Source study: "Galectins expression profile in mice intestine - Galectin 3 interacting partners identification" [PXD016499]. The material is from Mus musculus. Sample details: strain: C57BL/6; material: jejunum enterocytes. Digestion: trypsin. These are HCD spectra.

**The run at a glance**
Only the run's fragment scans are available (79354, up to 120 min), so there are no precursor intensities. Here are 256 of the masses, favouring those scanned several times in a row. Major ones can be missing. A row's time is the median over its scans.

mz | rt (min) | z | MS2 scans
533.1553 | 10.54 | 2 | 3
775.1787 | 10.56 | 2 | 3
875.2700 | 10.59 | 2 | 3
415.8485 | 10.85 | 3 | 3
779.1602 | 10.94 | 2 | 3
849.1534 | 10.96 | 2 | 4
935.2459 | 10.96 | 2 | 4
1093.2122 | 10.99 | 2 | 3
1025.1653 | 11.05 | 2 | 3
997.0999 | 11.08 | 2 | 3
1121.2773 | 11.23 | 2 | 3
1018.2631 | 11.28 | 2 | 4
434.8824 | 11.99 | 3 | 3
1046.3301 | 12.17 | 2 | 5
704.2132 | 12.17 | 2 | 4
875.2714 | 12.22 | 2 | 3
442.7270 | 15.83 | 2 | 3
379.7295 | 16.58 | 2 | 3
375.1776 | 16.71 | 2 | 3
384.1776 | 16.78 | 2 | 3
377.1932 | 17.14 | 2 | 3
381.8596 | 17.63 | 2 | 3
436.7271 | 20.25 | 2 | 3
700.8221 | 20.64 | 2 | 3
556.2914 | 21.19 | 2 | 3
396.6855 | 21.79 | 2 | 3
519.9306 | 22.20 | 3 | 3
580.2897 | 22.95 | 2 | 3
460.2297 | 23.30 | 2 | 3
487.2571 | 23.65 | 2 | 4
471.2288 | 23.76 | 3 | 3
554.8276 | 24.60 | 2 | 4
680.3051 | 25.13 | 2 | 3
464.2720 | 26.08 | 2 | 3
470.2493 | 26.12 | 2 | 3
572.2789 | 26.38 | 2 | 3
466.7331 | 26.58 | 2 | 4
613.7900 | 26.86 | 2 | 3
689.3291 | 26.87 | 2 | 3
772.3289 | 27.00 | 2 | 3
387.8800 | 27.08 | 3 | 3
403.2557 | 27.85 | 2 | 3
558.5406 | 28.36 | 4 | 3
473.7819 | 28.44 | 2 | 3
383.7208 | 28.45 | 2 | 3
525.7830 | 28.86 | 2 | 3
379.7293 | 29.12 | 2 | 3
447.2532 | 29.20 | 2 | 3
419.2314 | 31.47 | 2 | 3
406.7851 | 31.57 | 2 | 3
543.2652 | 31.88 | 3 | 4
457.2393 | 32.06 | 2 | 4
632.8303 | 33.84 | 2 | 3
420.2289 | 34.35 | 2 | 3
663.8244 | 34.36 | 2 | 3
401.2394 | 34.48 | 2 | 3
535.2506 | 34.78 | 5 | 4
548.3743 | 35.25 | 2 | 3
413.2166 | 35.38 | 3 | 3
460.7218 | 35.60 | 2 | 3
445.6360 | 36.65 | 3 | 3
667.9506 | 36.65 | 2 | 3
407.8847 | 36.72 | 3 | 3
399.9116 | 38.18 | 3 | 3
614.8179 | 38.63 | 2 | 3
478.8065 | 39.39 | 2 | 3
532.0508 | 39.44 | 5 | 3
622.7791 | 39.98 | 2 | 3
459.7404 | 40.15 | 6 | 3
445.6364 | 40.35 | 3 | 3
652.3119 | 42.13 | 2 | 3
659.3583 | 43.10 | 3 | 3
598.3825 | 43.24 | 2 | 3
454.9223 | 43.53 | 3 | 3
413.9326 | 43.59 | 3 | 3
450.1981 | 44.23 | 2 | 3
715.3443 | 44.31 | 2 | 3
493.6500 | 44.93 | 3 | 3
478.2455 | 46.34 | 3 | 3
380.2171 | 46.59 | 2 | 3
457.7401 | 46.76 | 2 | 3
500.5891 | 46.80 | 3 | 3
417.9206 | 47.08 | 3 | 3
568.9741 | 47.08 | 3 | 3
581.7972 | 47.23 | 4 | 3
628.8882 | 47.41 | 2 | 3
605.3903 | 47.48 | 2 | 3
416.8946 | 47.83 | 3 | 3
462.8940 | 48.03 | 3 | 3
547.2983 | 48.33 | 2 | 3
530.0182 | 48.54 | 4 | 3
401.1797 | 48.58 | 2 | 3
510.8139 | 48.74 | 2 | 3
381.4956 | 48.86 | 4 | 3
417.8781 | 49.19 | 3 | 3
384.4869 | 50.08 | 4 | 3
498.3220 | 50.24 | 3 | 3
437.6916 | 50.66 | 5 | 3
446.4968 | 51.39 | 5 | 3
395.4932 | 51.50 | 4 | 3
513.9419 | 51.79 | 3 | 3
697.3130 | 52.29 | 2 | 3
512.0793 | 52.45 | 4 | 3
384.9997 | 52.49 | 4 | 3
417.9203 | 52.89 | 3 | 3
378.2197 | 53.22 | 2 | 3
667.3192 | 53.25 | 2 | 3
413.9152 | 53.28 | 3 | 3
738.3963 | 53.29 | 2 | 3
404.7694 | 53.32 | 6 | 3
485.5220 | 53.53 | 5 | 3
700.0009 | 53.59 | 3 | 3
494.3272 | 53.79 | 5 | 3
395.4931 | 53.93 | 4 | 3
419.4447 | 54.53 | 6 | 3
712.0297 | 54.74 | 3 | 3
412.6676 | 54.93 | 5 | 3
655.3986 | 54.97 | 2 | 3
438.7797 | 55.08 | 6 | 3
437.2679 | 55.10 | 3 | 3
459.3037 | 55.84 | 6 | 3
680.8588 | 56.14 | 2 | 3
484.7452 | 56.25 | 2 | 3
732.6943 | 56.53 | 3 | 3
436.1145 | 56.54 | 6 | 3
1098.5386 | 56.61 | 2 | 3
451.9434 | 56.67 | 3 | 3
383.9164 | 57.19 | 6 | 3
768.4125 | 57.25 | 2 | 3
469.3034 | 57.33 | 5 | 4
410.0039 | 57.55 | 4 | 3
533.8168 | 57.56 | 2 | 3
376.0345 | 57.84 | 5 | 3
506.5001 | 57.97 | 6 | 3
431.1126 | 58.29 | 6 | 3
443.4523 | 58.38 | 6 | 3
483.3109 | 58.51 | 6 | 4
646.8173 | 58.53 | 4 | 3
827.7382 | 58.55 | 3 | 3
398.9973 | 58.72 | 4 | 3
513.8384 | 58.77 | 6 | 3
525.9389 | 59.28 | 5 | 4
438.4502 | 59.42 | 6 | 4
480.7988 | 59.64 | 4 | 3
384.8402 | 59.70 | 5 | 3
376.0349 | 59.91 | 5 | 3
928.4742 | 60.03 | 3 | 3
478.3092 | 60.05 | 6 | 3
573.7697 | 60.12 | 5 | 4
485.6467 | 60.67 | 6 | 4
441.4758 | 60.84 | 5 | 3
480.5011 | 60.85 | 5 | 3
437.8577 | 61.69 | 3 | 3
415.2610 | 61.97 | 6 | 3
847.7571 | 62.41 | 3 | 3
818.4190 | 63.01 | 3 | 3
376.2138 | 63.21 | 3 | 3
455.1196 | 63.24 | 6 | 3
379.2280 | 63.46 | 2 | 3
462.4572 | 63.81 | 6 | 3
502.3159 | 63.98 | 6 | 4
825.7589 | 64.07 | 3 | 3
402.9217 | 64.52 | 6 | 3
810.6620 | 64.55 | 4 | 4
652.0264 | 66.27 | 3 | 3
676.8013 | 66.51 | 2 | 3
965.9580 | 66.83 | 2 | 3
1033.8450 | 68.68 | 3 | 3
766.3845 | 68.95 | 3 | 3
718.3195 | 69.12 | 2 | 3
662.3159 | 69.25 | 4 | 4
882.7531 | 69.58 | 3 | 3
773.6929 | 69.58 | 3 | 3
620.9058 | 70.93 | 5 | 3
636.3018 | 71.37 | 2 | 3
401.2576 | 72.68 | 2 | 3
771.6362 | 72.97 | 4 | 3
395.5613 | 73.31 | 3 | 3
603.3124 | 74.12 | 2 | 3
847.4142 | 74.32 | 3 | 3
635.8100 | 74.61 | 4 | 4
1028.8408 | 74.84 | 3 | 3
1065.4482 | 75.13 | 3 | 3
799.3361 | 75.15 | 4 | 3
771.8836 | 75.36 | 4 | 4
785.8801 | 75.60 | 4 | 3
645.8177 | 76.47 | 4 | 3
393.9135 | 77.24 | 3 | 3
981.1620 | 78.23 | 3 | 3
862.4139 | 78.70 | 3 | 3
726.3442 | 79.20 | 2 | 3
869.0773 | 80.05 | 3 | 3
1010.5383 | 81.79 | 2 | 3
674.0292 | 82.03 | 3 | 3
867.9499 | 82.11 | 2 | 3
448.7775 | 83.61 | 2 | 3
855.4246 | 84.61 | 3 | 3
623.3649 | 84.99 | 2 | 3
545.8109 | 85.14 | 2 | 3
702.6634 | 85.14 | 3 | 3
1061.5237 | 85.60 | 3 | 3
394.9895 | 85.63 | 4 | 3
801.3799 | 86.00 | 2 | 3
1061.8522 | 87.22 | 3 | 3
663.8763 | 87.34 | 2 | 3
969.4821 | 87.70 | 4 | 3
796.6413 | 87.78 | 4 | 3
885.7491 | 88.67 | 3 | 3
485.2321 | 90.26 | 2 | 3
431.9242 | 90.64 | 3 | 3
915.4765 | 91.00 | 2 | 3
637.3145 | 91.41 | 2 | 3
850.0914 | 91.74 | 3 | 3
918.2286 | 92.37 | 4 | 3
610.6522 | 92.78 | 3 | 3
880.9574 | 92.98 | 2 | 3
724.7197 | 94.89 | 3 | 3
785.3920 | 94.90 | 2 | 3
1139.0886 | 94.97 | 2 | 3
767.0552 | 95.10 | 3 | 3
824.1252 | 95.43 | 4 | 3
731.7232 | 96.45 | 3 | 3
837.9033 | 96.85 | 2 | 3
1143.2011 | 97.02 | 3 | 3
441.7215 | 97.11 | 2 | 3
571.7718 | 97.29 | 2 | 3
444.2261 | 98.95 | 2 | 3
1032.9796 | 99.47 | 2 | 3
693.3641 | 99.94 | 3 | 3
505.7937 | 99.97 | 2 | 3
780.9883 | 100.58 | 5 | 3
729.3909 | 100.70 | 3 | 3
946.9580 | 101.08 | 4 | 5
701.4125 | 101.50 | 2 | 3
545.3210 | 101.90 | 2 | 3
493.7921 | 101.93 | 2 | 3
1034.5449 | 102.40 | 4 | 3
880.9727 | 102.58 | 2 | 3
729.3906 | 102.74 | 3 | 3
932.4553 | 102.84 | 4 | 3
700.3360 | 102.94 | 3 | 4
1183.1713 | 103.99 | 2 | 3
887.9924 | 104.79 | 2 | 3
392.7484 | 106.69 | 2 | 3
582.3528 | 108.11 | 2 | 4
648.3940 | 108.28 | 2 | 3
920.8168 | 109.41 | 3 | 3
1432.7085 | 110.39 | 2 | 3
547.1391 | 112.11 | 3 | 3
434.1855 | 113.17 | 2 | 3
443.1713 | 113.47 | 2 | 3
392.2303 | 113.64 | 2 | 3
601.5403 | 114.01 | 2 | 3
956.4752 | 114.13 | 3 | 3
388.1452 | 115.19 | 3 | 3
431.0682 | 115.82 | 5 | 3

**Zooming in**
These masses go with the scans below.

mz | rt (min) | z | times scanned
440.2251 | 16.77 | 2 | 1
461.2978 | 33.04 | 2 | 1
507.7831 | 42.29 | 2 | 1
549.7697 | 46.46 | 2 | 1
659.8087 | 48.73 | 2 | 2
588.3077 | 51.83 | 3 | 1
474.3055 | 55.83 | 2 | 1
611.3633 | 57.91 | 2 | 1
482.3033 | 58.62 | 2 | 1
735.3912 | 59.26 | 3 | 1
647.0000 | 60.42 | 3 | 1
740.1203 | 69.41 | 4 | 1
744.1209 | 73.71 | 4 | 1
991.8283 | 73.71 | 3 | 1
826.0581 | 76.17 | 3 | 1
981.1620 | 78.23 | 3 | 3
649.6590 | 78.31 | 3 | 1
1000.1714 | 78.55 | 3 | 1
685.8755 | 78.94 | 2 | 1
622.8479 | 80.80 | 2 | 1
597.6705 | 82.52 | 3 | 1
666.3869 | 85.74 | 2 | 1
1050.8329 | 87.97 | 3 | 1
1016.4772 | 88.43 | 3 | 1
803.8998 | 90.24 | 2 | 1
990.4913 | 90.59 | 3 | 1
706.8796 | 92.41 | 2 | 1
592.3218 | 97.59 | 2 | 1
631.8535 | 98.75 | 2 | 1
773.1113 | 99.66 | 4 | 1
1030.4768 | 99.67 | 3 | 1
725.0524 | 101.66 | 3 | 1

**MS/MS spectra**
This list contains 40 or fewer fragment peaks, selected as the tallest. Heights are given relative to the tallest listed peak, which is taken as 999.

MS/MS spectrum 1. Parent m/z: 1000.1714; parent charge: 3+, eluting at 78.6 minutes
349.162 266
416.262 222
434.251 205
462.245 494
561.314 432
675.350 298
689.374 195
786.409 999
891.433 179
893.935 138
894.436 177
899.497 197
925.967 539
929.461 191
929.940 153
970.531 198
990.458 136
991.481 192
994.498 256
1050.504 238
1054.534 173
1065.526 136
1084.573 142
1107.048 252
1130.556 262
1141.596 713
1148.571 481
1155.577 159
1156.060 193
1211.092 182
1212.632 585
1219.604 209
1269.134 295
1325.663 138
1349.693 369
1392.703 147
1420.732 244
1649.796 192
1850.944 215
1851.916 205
Interpreted peaks:
y3 416.262
y7 786.409
y8 899.497
y9 970.531
y10 1084.573
y11 1141.596
y12 1212.632
y13 1349.693
y13++ 675.350
y14 1420.732
y17 1850.944
y17++ 925.967
y20++ 1054.534
y23++ 1219.604
y24++ 1269.134
y25++ 1325.663
b3 349.162
b4 462.245
b5 561.314
b6 689.374
b8 891.433
b11 1148.571
b13 1392.703
b15 1649.796
b16++ 893.935
b17++ 929.461
b20++ 1050.504
b21++ 1107.048
b22++ 1155.577
y23-NH3++ 1211.092
b11-H2O 1130.556
a4 434.251
precursor-NH3+++ 994.498
b16++ iso1 894.436
ID: GPH[Carbamidomethyl]LVQSDGTVPFWAHAGNAIPSADQIR
Confidence: 40%
Other candidates: [Carbamidomethyl]-GPHLVQSDGTVPFWAHAGNAIPSADQIR (prob. 30%); something unlisted (prob. 30%)

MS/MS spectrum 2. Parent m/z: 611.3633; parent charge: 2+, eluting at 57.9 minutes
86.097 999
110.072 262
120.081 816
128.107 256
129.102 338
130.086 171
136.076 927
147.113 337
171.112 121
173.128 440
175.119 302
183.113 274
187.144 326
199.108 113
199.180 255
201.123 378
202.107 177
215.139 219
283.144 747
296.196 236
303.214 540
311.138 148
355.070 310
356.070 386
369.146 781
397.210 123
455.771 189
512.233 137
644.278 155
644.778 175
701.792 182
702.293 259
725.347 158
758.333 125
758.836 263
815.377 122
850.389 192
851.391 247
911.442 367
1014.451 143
Interpreted peaks:
y1 147.113
y8++ 455.771
b2 199.108
y1-H2O 129.102
y1-NH3 130.086
a2 171.112
imm L/I 86.097
imm H 110.072
ID: TPLHEIALSIK
Confidence: 90%
Another precursor seems to contribute: FYSVNVDYSK (2+, m/z 611.29): b2 311.138, y3 397.210, y4 512.233, y6 725.347, y8 911.442

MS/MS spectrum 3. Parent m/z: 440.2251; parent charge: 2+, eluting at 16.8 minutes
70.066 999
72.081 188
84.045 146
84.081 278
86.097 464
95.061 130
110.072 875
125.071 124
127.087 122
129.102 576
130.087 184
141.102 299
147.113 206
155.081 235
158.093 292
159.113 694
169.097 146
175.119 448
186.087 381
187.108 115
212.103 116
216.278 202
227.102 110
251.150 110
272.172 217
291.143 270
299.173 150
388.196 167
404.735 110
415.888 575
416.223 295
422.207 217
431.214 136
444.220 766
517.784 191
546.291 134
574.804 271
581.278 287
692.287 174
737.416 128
Interpreted peaks:
y1 175.119
y4 444.220
y5 581.278
y5++ 291.143
b2 186.087
b3 299.173
a2 158.093
internal PG-CO 127.087
internal PG 155.081
internal IH 251.150
imm P 70.066
imm L/I 86.097
imm H 110.072
ID: NAIHPGDR
Confidence: 90%

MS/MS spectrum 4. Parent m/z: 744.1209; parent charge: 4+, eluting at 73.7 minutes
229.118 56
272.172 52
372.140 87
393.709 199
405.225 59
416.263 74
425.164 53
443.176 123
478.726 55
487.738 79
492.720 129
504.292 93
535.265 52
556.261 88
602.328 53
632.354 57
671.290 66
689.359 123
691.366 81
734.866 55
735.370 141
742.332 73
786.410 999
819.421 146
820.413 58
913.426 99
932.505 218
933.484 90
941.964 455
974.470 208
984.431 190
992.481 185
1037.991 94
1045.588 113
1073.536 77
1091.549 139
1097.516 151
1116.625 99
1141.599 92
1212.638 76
Interpreted peaks:
y3 416.263
y5 602.328
y6 689.359
y7 786.410
y7++ 393.709
y11 1141.599
y12 1212.638
y17++ 941.964
b4 405.225
b5 504.292
b6 632.354
b10 992.481
b11 1091.549
b20++ 1037.991
b10-H2O 974.470
b10-H2O++ 487.738
b11-H2O 1073.536
internal PFW[Dioxidation]AH 671.290
internal PFW[Dioxidation]AHA 742.332
ID: GPHLVQSDGTVPFW[Dioxidation]AHAGNAIPSADQIR
Confidence: 35%
Other candidates: something unlisted (prob. 65%)

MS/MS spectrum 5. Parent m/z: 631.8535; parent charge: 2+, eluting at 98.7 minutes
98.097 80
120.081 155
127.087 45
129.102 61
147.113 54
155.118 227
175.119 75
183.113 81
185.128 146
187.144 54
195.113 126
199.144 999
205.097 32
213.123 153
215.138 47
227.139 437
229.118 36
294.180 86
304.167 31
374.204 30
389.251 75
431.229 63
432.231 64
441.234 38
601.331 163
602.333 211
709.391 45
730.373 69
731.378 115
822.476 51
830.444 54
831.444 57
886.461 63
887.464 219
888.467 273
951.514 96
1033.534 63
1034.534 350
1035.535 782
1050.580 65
Interpreted peaks:
y1 147.113
y2 294.180
y6 709.391
y7 822.476
y8 951.514
y9 1050.580
b2 213.123
b4 441.234
y1-H2O 129.102
y3-H2O 389.251
b2-H2O 195.113
a1 98.097
a2 185.128
imm F 120.081
ID: [Delta:H(2)C(2)]-VSVELTNSLFK
Confidence: 85%
Other candidates: something unlisted (prob. 15%)

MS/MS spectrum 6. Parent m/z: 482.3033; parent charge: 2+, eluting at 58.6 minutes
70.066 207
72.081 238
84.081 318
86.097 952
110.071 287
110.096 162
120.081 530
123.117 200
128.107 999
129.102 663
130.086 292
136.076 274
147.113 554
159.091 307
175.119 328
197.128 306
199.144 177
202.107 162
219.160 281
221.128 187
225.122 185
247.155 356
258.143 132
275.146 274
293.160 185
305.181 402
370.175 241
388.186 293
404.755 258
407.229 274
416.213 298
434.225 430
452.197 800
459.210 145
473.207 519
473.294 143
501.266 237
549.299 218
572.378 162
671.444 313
Interpreted peaks:
y1 147.113
y5 572.378
y6 671.444
y7++ 404.755
b2 293.160
y1-H2O 129.102
y1-NH3 130.086
y2-NH3 258.143
a1 128.107
precursor-H2O++ 473.294
imm V 72.081
imm K-NH3 84.081
imm L/I 86.097
imm H 110.071
ID: [Acetyl]-IHVILAQK
Confidence: 85%
Other candidates: something unlisted (prob. 15%)

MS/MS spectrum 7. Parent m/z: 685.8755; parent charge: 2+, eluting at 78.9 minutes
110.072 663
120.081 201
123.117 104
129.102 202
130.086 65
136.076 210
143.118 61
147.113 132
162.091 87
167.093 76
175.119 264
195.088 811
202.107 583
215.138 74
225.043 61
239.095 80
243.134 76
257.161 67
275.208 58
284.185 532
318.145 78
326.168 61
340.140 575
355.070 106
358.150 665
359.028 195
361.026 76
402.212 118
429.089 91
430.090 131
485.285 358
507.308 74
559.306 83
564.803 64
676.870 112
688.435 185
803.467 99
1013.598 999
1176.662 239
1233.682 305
Interpreted peaks:
y1 175.119
y6 688.435
y7 803.467
y9 1013.598
y9++ 507.308
y10 1176.662
y11 1233.682
b2 195.088
b3 358.150
b3-H2O 340.140
a2 167.093
precursor-H2O++ 676.870
internal GYP 318.145
internal PID 326.168
imm H 110.072
imm Y 136.076
ID: HGYPIDLLLSSR
Confidence: 99%

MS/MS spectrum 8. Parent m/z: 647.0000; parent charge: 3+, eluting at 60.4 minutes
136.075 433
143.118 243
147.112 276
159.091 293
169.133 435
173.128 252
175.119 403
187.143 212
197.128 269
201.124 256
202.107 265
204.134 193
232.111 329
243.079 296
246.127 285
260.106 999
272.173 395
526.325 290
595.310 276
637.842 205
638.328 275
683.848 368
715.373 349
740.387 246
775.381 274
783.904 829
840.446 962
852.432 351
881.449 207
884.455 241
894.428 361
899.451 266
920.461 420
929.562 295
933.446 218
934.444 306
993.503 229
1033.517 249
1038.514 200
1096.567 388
Interpreted peaks:
y1 147.112
y6 715.373
y7 852.432
y8 1038.514
y11++ 683.848
y12++ 740.387
y13++ 783.904
y14++ 840.446
y15++ 920.461
b2 260.106
b8-NH3 884.455
a2 232.111
internal LS-CO 173.128
internal LS 201.124
imm W 159.091
ID: VC[Carbamidomethyl]LSILNTWHGRPEEK
Confidence: 99%

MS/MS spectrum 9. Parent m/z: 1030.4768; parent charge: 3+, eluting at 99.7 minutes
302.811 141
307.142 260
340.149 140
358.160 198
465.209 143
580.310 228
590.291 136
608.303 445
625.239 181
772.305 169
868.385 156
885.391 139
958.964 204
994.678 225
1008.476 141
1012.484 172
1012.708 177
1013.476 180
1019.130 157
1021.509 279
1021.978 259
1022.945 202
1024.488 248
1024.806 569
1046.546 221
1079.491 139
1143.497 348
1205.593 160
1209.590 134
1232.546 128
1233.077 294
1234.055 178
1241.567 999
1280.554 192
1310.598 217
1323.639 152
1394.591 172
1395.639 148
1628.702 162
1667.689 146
Interpreted peaks:
y2 307.142
y4 465.209
y5 625.239
y6 772.305
y7 885.391
y10 1143.497
y11 1280.554
y12 1394.591
y14 1667.689
y21++ 1241.567
b3 358.160
b5 608.303
b9 1046.546
b10 1209.590
b11 1323.639
b21++ 1233.077
y7-NH3 868.385
y21-H2O++ 1232.546
b3-H2O 340.149
b5-H2O 590.291
b17-H2O++ 1021.978
a5 580.310
precursor-H2O+++ 1024.488
precursor-NH3+++ 1024.806
ID: [Acetyl]-LDSLHPDLIYNVSWNHNGSLFC[Carbamidomethyl]SAC[Carbamidomethyl]K
Confidence: 85%
Other candidates: something unlisted (prob. 15%)

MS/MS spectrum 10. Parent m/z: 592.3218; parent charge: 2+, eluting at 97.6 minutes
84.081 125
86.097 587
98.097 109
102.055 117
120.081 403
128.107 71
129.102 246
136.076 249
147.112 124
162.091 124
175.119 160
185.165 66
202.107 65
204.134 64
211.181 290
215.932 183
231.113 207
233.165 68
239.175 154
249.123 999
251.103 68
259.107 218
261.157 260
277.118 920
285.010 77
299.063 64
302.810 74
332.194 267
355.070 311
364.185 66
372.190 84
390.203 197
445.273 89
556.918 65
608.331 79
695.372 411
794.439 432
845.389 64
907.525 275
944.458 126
Interpreted peaks:
y1 147.112
y2 261.157
y3 332.194
y4 445.273
y5 608.331
y6 695.372
y7 794.439
y8 907.525
b2 277.118
b3 390.203
y1-H2O 129.102
b2-H2O 259.107
b3-H2O 372.190
a1 102.055
a2 249.123
internal SY 251.103
internal SYI 364.185
imm K-NH3 84.081
imm L/I 86.097
imm F 120.081
imm Y 136.076
ID: [Acetyl]-SFLVSYIANK
Confidence: 75%
Other candidates: something unlisted (prob. 25%)

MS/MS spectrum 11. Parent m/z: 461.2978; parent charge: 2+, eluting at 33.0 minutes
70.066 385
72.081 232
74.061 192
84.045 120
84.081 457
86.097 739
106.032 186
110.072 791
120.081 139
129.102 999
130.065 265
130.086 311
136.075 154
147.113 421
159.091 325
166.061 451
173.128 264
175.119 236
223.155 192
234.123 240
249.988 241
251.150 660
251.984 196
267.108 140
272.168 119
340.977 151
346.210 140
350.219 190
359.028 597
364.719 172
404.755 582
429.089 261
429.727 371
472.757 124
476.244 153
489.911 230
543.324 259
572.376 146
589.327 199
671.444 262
Relative to scan 6, this peptide measures about 42.01 Da lighter. The peaks in common include that scan's y1, y5, y6 and y7++. Shifted by that mass: scan 6's b2 to 251.150.
Interpreted peaks:
y1 147.113
y3 346.210
y5 572.376
y6 671.444
y7++ 404.755
b2 251.150
b3 350.219
y1-H2O 129.102
y1-NH3 130.086
a2 223.155
imm V 72.081
imm Q-NH3 84.045
imm K-NH3 84.081
imm L/I 86.097
imm H 110.072
ID: IHVILAQK
Confidence: 99%

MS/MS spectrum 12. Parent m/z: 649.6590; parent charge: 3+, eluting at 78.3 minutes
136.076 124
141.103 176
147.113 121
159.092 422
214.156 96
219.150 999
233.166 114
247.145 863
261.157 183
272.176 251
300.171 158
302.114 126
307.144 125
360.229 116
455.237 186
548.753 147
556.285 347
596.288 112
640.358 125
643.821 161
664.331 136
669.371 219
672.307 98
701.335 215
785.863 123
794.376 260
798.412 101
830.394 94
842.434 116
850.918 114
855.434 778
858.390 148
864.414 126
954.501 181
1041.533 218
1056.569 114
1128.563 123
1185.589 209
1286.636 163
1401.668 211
Interpreted peaks:
y1 147.113
y2 261.157
y4 455.237
y5 556.285
y6 669.371
y7 798.412
y8 855.434
y9 954.501
y10 1041.533
y11 1128.563
y12 1185.589
y13 1286.636
y13++ 643.821
y14 1401.668
y14++ 701.335
y15++ 794.376
y16++ 850.918
b2 247.145
b3 360.229
y15-NH3++ 785.863
a2 219.150
internal LW-CO 272.176
internal LW 300.171
internal WD 302.114
imm W 159.092
ID: VFLWDTGSSVGEITGHNK
Confidence: 99%

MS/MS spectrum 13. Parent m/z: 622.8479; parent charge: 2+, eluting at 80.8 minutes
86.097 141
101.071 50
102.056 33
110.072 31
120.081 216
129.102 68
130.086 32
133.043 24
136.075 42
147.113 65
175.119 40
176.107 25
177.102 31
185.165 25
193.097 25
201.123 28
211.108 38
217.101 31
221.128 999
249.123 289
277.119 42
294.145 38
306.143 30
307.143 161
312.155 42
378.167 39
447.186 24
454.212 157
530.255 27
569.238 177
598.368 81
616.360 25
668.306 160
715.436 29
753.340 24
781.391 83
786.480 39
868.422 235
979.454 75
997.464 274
Interpreted peaks:
y1 147.113
y6 715.436
b5 530.255
y1-H2O 129.102
y1-NH3 130.086
imm L/I 86.097
imm E 102.056
ID: TENGKLVINEK
Confidence: 30%
Other candidates: something unlisted (prob. 70%)

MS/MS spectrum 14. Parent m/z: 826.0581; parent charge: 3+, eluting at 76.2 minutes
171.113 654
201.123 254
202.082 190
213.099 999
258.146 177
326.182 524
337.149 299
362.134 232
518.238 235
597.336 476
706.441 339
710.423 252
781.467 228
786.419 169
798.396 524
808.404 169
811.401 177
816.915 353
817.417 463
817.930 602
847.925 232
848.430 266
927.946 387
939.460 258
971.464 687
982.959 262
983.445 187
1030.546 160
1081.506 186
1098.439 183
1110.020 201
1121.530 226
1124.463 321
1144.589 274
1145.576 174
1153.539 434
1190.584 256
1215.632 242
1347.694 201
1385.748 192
Interpreted peaks:
y2 213.099
y3 326.182
y6 597.336
y7 710.423
y8 781.467
y14 1347.694
y16++ 798.396
y17++ 847.925
y18++ 927.946
y19++ 971.464
y21++ 1081.506
y22++ 1110.020
y23++ 1153.539
b2 171.113
b3 258.146
y12-H2O 1215.632
y19-CH4SO++ 939.460
y23-CH4SO++ 1121.530
internal VT 201.123
internal SGG 202.082
y17++ iso1 848.430
ID: AVSGGYSC[Carbamidomethyl]VTM[Oxidation]GGDHSLAIGTIIGH
Confidence: 99%

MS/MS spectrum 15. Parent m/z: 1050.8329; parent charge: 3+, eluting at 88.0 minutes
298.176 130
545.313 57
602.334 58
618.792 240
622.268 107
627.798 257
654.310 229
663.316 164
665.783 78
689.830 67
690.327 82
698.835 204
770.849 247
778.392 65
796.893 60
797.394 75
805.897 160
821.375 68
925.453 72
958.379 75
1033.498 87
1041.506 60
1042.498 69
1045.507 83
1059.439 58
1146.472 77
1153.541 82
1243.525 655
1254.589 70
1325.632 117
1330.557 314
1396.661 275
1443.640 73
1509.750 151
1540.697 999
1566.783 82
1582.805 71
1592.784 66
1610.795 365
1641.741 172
Interpreted peaks:
y9 1059.439
y10 1146.472
y11 1243.525
y11++ 622.268
y12 1330.557
y12++ 665.783
y13 1443.640
y14 1540.697
y14++ 770.849
y15 1641.741
y15++ 821.375
b6 778.392
b7 925.453
b10 1153.541
b11 1254.589
b11++ 627.798
b12 1325.632
b12++ 663.316
b13 1396.661
b13++ 698.835
b14 1509.750
b15 1610.795
b15++ 805.897
b11-H2O++ 618.792
b12-H2O++ 654.310
b13-H2O++ 689.830
b13-NH3++ 690.327
b15-H2O 1592.784
b15-H2O++ 796.893
b15-NH3++ 797.394
a15 1582.805
internal PLS 298.176
ID: RPEFFTFGGNTAALTPLSPSTSENC[Carbamidomethyl]SAYK
Confidence: 99%

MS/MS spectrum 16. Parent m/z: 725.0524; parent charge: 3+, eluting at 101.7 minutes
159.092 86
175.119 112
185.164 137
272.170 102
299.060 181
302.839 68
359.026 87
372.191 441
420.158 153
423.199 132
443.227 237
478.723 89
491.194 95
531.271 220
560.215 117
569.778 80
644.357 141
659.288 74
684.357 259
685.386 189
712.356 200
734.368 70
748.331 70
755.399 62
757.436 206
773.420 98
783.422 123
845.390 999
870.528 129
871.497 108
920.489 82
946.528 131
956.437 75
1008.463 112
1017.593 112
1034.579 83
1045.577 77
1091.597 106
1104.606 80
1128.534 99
Interpreted peaks:
y1 175.119
y4 531.271
y5 644.357
y6 757.436
y7 870.528
y8 1017.593
y9 1104.606
b7 712.356
b9 956.437
b9++ 478.723
b11-H2O++ 569.778
a7 684.357
ID: RPAC[Carbamidomethyl]GGLPM[Oxidation]ISFLILPMQR
Confidence: 99%

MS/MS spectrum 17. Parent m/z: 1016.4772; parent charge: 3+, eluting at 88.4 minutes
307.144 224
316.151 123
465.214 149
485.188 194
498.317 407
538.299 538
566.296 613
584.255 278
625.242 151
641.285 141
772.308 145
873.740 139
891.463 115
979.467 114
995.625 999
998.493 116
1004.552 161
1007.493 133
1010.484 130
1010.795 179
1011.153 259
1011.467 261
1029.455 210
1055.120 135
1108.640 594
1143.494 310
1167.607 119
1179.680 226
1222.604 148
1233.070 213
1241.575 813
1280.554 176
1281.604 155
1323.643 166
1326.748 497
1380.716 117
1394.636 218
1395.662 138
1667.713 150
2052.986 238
Relative to scan 9, this peptide measures about 42.00 Da lighter. The peaks in common include scan 9's y2, y4, y5, y6, y10, y11, y14 and y21++. Shifted by that mass: scan 9's b5 to 566.296, b9 to 1004.552, b10 to 1167.607.
Interpreted peaks:
y2 307.144
y4 465.214
y5 625.242
y6 772.308
y9 1029.455
y10 1143.494
y11 1280.554
y14 1667.713
y21++ 1241.575
b3 316.151
b5 566.296
b8 891.463
b9 1004.552
b10 1167.607
b12 1380.716
y21-NH3++ 1233.070
a5 538.299
precursor-H2O+++ 1010.484
precursor-NH3+++ 1010.795
ID: LDSLHPDLIYNVSWNHNGSLFC[Carbamidomethyl]SAC[Carbamidomethyl]K
Confidence: 99%

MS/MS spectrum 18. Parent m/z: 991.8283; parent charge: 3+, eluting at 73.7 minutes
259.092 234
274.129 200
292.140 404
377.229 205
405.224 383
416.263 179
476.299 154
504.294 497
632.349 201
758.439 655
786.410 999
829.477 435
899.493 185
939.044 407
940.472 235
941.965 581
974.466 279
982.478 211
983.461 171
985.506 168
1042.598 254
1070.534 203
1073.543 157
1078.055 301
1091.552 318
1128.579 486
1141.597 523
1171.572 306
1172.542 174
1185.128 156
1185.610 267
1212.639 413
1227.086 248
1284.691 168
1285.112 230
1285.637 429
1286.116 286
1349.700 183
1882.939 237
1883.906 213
Interpreted peaks:
y3 416.263
y7 786.410
y8 899.493
y11 1141.597
y12 1212.639
y13 1349.700
y17 1882.939
y17++ 941.965
y20++ 1070.534
y22++ 1171.572
y24++ 1285.112
y26+++ 940.472
b3 292.140
b4 405.224
b5 504.294
b6 632.349
b11 1091.552
y18-H2O++ 982.478
y23-NH3++ 1227.086
b3-H2O 274.129
b10-H2O 974.466
b11-H2O 1073.543
a4 377.229
a5 476.299
ID: GPHLVQSDGTVPFW[Dioxidation]AHAGNAIPSADQIR
Confidence: 35%
Other candidates: something unlisted (prob. 65%)

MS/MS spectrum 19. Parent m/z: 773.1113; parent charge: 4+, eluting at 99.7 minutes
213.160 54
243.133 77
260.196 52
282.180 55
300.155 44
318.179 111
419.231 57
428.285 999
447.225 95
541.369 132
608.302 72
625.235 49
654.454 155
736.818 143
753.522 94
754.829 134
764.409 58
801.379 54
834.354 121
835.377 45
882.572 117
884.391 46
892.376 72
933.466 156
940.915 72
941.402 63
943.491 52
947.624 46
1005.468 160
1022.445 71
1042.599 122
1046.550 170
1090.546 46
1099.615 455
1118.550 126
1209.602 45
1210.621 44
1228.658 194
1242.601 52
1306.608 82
Interpreted peaks:
y5 625.235
y14++ 834.354
y16++ 940.915
y17++ 1022.445
b5 608.302
b8 933.466
b9 1046.550
b10 1209.602
a2 243.133
ID: [Acetyl]-LDSLHPDLIYNVSWNHNGSLFC[Carbamidomethyl]SAC[Carbamidomethyl]K
Confidence: 25%
Other candidates: something unlisted (prob. 75%)

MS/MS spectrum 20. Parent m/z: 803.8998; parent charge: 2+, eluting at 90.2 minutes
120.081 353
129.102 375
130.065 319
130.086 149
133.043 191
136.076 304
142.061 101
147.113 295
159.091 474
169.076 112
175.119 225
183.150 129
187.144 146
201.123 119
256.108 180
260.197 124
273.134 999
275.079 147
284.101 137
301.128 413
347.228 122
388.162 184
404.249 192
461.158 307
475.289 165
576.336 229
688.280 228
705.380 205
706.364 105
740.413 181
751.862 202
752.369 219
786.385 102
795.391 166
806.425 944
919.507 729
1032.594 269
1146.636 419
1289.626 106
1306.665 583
Interpreted peaks:
y1 147.113
y2 260.197
y3 347.228
y4 404.249
y5 475.289
y6 576.336
y7 705.380
y8 806.425
y9 919.507
y10 1032.594
y11 1146.636
y12 1306.665
b2 301.128
b3 461.158
b5 688.280
y1-H2O 129.102
y1-NH3 130.086
y12-NH3 1289.626
b2-NH3 284.101
a2 273.134
precursor-NH3++ 795.391
internal SL 201.123
internal C[Carbamidomethyl]N 275.079
internal C[Carbamidomethyl]NL 388.162
imm C(cam) 133.043
imm W 159.091
ID: NWC[Carbamidomethyl]NLITETAGSLK
Confidence: 99%

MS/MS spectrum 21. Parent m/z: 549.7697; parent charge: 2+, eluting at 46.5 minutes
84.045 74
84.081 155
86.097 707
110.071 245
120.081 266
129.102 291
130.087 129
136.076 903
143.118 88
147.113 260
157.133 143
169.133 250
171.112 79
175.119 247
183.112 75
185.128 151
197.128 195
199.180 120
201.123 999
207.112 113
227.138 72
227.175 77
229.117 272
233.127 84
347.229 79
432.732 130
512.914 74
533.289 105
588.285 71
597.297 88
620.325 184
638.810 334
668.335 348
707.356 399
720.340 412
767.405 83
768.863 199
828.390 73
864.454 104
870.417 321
Interpreted peaks:
y1 147.113
y3 347.229
y5 533.289
y6 620.325
y7 707.356
y8 870.417
b2 229.117
y1-H2O 129.102
y1-NH3 130.087
a2 201.123
imm E-H2O 84.045
imm K-NH3 84.081
imm L/I 86.097
imm Y 136.076
ID: DLYSSGESIK
Confidence: 99%

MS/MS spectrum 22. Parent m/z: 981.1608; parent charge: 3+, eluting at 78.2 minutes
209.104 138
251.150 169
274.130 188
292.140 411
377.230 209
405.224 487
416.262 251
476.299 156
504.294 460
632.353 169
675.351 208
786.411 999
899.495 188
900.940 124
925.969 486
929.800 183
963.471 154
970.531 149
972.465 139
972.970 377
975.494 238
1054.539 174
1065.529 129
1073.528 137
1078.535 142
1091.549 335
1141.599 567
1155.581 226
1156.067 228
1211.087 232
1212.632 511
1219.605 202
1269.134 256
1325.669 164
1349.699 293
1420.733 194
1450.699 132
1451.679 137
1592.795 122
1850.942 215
Interpreted peaks:
y3 416.262
y7 786.411
y8 899.495
y9 970.531
y11 1141.599
y12 1212.632
y13 1349.699
y13++ 675.351
y14 1420.733
y17 1850.942
y17++ 925.969
y18++ 975.494
y20++ 1054.539
y23++ 1219.605
y24++ 1269.134
y25++ 1325.669
y26+++ 929.800
b3 292.140
b4 405.224
b5 504.294
b6 632.353
b11 1091.549
b15 1592.795
b17++ 900.940
b21++ 1078.535
y23-NH3++ 1211.087
b3-H2O 274.130
b11-H2O 1073.528
a4 377.230
a5 476.299
internal AH 209.104
internal HL 251.150
ID: GPHLVQSDGTVPFWAHAGNAIPSADQIR
Confidence: 99%

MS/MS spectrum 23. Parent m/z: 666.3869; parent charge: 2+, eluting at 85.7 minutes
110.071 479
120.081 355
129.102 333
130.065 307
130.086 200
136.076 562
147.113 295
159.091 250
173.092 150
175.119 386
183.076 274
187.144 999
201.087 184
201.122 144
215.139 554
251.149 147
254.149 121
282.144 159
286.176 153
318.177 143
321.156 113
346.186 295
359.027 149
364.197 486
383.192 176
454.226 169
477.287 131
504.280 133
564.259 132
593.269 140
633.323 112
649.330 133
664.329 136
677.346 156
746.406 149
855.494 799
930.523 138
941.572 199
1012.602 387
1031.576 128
Interpreted peaks: nothing assigned
ID: not identified

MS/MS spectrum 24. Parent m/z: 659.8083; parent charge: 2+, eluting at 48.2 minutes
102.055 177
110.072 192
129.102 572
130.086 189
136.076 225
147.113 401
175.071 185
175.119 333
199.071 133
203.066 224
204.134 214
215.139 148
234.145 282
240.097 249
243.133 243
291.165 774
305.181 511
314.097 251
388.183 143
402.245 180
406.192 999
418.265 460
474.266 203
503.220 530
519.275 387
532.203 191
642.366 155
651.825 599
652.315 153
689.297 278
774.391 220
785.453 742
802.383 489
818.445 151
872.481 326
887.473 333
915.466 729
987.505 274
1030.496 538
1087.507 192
Interpreted peaks:
y1 175.119
y4 474.266
y7 785.453
y8 872.481
y9 987.505
b2 203.066
b3-H2O 314.097
a2 175.071
imm E 102.055
ID: DSEDSPTIEAVR
Confidence: 99%

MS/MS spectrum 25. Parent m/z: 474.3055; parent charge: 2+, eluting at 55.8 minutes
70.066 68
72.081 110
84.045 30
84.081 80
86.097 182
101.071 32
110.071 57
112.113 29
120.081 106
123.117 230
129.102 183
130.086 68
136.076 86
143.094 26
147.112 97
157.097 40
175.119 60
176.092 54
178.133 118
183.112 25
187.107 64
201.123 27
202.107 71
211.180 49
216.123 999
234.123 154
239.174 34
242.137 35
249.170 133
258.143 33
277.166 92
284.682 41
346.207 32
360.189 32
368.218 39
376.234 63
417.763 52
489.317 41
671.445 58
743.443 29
Against scan 11, this peptide measures about 26.02 Da heavier. Recurring here: scan 11's y1, y3 and y6. Moved by the same mass: scan 11's b2 to 277.166, b3 to 376.234.
Interpreted peaks:
y1 147.112
y3 346.207
y6 671.445
b2 277.166
b3 376.234
b4 489.317
y1-H2O 129.102
y1-NH3 130.086
y2-NH3 258.143
a1 112.113
a2 249.170
imm V 72.081
imm Q-NH3 84.045
imm K-NH3 84.081
imm L/I 86.097
imm Q 101.071
imm H 110.071
ID: [Delta:H(2)C(2)]-IHVILAQK
Confidence: 80%
Other candidates: something unlisted (prob. 20%)

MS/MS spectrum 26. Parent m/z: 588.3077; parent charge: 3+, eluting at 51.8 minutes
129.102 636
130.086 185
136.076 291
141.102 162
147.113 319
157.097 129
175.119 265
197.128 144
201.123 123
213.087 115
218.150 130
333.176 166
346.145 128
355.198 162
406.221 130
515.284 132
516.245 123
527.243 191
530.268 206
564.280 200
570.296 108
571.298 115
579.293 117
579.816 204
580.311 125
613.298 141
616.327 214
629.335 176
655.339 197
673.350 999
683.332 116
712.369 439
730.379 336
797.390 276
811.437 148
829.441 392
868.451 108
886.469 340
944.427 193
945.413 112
Interpreted peaks: nothing assigned
ID: not identified

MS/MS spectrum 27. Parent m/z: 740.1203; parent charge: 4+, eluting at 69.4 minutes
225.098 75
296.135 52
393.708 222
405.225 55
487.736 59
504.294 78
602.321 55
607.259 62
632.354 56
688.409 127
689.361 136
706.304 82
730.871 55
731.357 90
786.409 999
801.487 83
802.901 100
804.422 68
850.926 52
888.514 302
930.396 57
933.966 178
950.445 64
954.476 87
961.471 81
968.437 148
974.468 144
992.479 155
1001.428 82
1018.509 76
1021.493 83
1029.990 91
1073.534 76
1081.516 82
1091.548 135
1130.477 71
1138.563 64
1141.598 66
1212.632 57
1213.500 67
Interpreted peaks:
y5 602.321
y6 689.361
y7 786.409
y7++ 393.708
y11 1141.598
y12 1212.632
y17++ 933.966
b4 405.225
b5 504.294
b6 632.354
b10 992.479
b11 1091.548
b20++ 1029.990
y15-H2O++ 802.901
b10-H2O 974.468
b10-H2O++ 487.736
b11-H2O 1073.534
ID: GPHLVQSDGTVPFW[Oxidation]AHAGNAIPSADQIR
Confidence: 35%
Other candidates: something unlisted (prob. 65%)

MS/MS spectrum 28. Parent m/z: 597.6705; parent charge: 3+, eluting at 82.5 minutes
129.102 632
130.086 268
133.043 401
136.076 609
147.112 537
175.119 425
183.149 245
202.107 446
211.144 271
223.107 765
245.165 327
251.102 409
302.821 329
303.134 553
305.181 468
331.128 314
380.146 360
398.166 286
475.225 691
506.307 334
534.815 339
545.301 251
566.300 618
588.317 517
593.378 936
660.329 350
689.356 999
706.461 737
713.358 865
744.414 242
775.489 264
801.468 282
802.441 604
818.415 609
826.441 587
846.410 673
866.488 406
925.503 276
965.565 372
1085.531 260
Interpreted peaks:
y1 147.112
y3 305.181
y7 713.358
y8 826.441
y9 925.503
y10 1085.531
b5 593.378
b6 706.461
b7 866.488
b8 965.565
y1-H2O 129.102
y1-NH3 130.086
imm C(cam) 133.043
ID: [Acetyl]-LRAPIIC[Carbamidomethyl]VLGHVDTGK
Confidence: 30%
Other candidates: something unlisted (prob. 70%)

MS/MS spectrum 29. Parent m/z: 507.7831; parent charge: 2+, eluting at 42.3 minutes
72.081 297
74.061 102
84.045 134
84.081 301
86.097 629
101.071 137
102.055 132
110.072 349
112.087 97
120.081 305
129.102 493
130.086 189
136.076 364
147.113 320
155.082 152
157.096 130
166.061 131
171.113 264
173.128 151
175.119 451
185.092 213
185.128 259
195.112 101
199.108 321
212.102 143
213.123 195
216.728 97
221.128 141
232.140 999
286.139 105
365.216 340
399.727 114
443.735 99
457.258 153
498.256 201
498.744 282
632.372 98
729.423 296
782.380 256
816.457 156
Interpreted peaks:
y1 175.119
y6 632.372
y7 729.423
y7++ 365.216
y8 816.457
y9++ 457.258
b2 199.108
b3 286.139
y8-H2O++ 399.727
a1 74.061
a2 171.113
imm L/I 86.097
imm R-NH3 112.087
ID: TPSPSGSLLR
Confidence: 99%

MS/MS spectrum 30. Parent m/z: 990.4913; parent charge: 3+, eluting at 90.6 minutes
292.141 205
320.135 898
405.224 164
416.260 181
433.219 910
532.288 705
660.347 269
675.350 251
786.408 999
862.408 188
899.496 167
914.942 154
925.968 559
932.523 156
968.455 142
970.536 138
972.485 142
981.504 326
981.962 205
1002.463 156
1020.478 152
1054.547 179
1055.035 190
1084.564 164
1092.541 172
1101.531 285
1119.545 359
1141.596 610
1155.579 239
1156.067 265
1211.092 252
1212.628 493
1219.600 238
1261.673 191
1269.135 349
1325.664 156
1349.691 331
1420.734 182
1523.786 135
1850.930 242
Against scan 22, the neutral mass is about 27.99 Da heavier. The peaks in common include that scan's y13++, y14, y17, y17++, y20++, y23++, y24++ and y25++. Moved by the same mass: scan 22's b3 to 320.135, b4 to 433.219, b5 to 532.288, b6 to 660.347, b11 to 1119.545.
Interpreted peaks:
y3 416.260
y7 786.408
y8 899.496
y9 970.536
y10 1084.564
y11 1141.596
y12 1212.628
y13 1349.691
y13++ 675.350
y14 1420.734
y17 1850.930
y17++ 925.968
y20++ 1054.547
y22++ 1155.579
y23++ 1219.600
y24++ 1269.135
y25++ 1325.664
b3 320.135
b4 433.219
b5 532.288
b6 660.347
b8 862.408
b10 1020.478
b11 1119.545
b17++ 914.942
b21++ 1092.541
b10-H2O 1002.463
b11-H2O 1101.531
b24-H2O++ 1211.092
a3 292.141
a4 405.224
ID: [Formyl]-GPHLVQSDGTVPFWAHAGNAIPSADQIR
Confidence: 85%
Other candidates: something unlisted (prob. 15%)

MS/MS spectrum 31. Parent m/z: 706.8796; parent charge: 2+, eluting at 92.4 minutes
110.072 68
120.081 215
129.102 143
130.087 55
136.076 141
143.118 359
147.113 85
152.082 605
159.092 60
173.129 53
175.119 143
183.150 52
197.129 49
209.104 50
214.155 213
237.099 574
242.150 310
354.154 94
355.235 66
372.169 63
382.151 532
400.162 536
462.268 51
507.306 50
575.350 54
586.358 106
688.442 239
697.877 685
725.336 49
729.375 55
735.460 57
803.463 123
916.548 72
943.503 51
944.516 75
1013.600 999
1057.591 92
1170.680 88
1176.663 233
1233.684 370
Relative to scan 7, the neutral mass is about 42.01 Da heavier. Shared peaks include that scan's y1, y6, y7, y9, y9++, y10 and y11. Shifted by that mass: scan 7's b2 to 237.099, b3 to 400.162.
Interpreted peaks:
y1 175.119
y4 462.268
y5 575.350
y6 688.442
y7 803.463
y8 916.548
y9 1013.600
y9++ 507.306
y10 1176.663
y11 1233.684
b2 237.099
b3 400.162
b3-H2O 382.151
a1 152.082
a2 209.104
a3 372.169
precursor-H2O++ 697.877
imm H 110.072
imm Y 136.076
ID: [Acetyl]-HGYPIDLLLSSR
Confidence: 90%

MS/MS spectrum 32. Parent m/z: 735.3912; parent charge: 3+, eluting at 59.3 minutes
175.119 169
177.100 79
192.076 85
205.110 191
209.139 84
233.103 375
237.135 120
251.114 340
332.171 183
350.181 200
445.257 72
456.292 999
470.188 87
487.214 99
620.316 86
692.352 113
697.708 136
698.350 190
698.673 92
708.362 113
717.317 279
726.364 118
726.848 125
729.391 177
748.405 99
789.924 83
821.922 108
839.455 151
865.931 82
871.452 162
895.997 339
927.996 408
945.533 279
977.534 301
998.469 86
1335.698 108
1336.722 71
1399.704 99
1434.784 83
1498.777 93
Interpreted peaks:
y1 175.119
y4 456.292
y14++ 748.405
y15++ 821.922
y16++ 871.452
y17++ 927.996
y18++ 977.534
y19+++ 697.708
b2 251.114
b3 350.181
y12-H2O 1335.698
y15-CH4SO++ 789.924
y16-CH4SO++ 839.455
y17-CH4SO++ 895.997
y18-CH4SO++ 945.533
b2-H2O 233.103
b3-H2O 332.171
b4-H2O 445.257
b13-H2O++ 708.362
b16-H2O++ 865.931
precursor-H2O+++ 729.391
internal HV-CO 209.139
internal HV 237.135
ID: [Acetyl]-AHVIVM[Oxidation]AATNRPNSIDPALR
Confidence: 30%
Other candidates: something unlisted (prob. 70%)

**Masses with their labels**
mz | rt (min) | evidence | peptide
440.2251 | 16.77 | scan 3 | NAIHPGDR
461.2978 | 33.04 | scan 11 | IHVILAQK
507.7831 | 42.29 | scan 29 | TPSPSGSLLR
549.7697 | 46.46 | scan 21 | DLYSSGESIK
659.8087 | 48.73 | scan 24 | DSEDSPTIEAVR
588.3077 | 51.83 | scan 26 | not assigned
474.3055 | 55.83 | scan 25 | [Delta:H(2)C(2)]-IHVILAQK (uncertain)
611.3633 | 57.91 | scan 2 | TPLHEIALSIK
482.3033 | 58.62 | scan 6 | [Acetyl]-IHVILAQK
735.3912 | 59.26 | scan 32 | [Acetyl]-AHVIVM[Oxidation]AATNRPNSIDPALR (only a guess)
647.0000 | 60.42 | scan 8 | VC[Carbamidomethyl]LSILNTWHGRPEEK
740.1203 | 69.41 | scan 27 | GPHLVQSDGTVPFW[Oxidation]AHAGNAIPSADQIR (only a guess)
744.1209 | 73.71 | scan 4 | GPHLVQSDGTVPFW[Dioxidation]AHAGNAIPSADQIR (only a guess)
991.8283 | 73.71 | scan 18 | GPHLVQSDGTVPFW[Dioxidation]AHAGNAIPSADQIR (only a guess)
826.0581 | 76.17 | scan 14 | AVSGGYSC[Carbamidomethyl]VTM[Oxidation]GGDHSLAIGTIIGH
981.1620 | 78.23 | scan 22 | GPHLVQSDGTVPFWAHAGNAIPSADQIR
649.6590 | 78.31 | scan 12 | VFLWDTGSSVGEITGHNK
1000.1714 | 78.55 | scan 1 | GPH[Carbamidomethyl]LVQSDGTVPFWAHAGNAIPSADQIR (only a guess)
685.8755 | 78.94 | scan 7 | HGYPIDLLLSSR
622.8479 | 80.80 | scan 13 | TENGKLVINEK (only a guess)
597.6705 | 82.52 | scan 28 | [Acetyl]-LRAPIIC[Carbamidomethyl]VLGHVDTGK (only a guess)
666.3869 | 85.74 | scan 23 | not assigned
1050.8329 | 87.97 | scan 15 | RPEFFTFGGNTAALTPLSPSTSENC[Carbamidomethyl]SAYK
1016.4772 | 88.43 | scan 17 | LDSLHPDLIYNVSWNHNGSLFC[Carbamidomethyl]SAC[Carbamidomethyl]K
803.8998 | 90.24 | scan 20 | NWC[Carbamidomethyl]NLITETAGSLK
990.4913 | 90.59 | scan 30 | [Formyl]-GPHLVQSDGTVPFWAHAGNAIPSADQIR
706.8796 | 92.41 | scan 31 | [Acetyl]-HGYPIDLLLSSR
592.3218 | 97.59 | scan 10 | [Acetyl]-SFLVSYIANK (uncertain)
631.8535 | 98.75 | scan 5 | [Delta:H(2)C(2)]-VSVELTNSLFK
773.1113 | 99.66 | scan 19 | [Acetyl]-LDSLHPDLIYNVSWNHNGSLFC[Carbamidomethyl]SAC[Carbamidomethyl]K (only a guess)
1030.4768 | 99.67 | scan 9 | [Acetyl]-LDSLHPDLIYNVSWNHNGSLFC[Carbamidomethyl]SAC[Carbamidomethyl]K
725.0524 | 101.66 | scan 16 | RPAC[Carbamidomethyl]GGLPM[Oxidation]ISFLILPMQR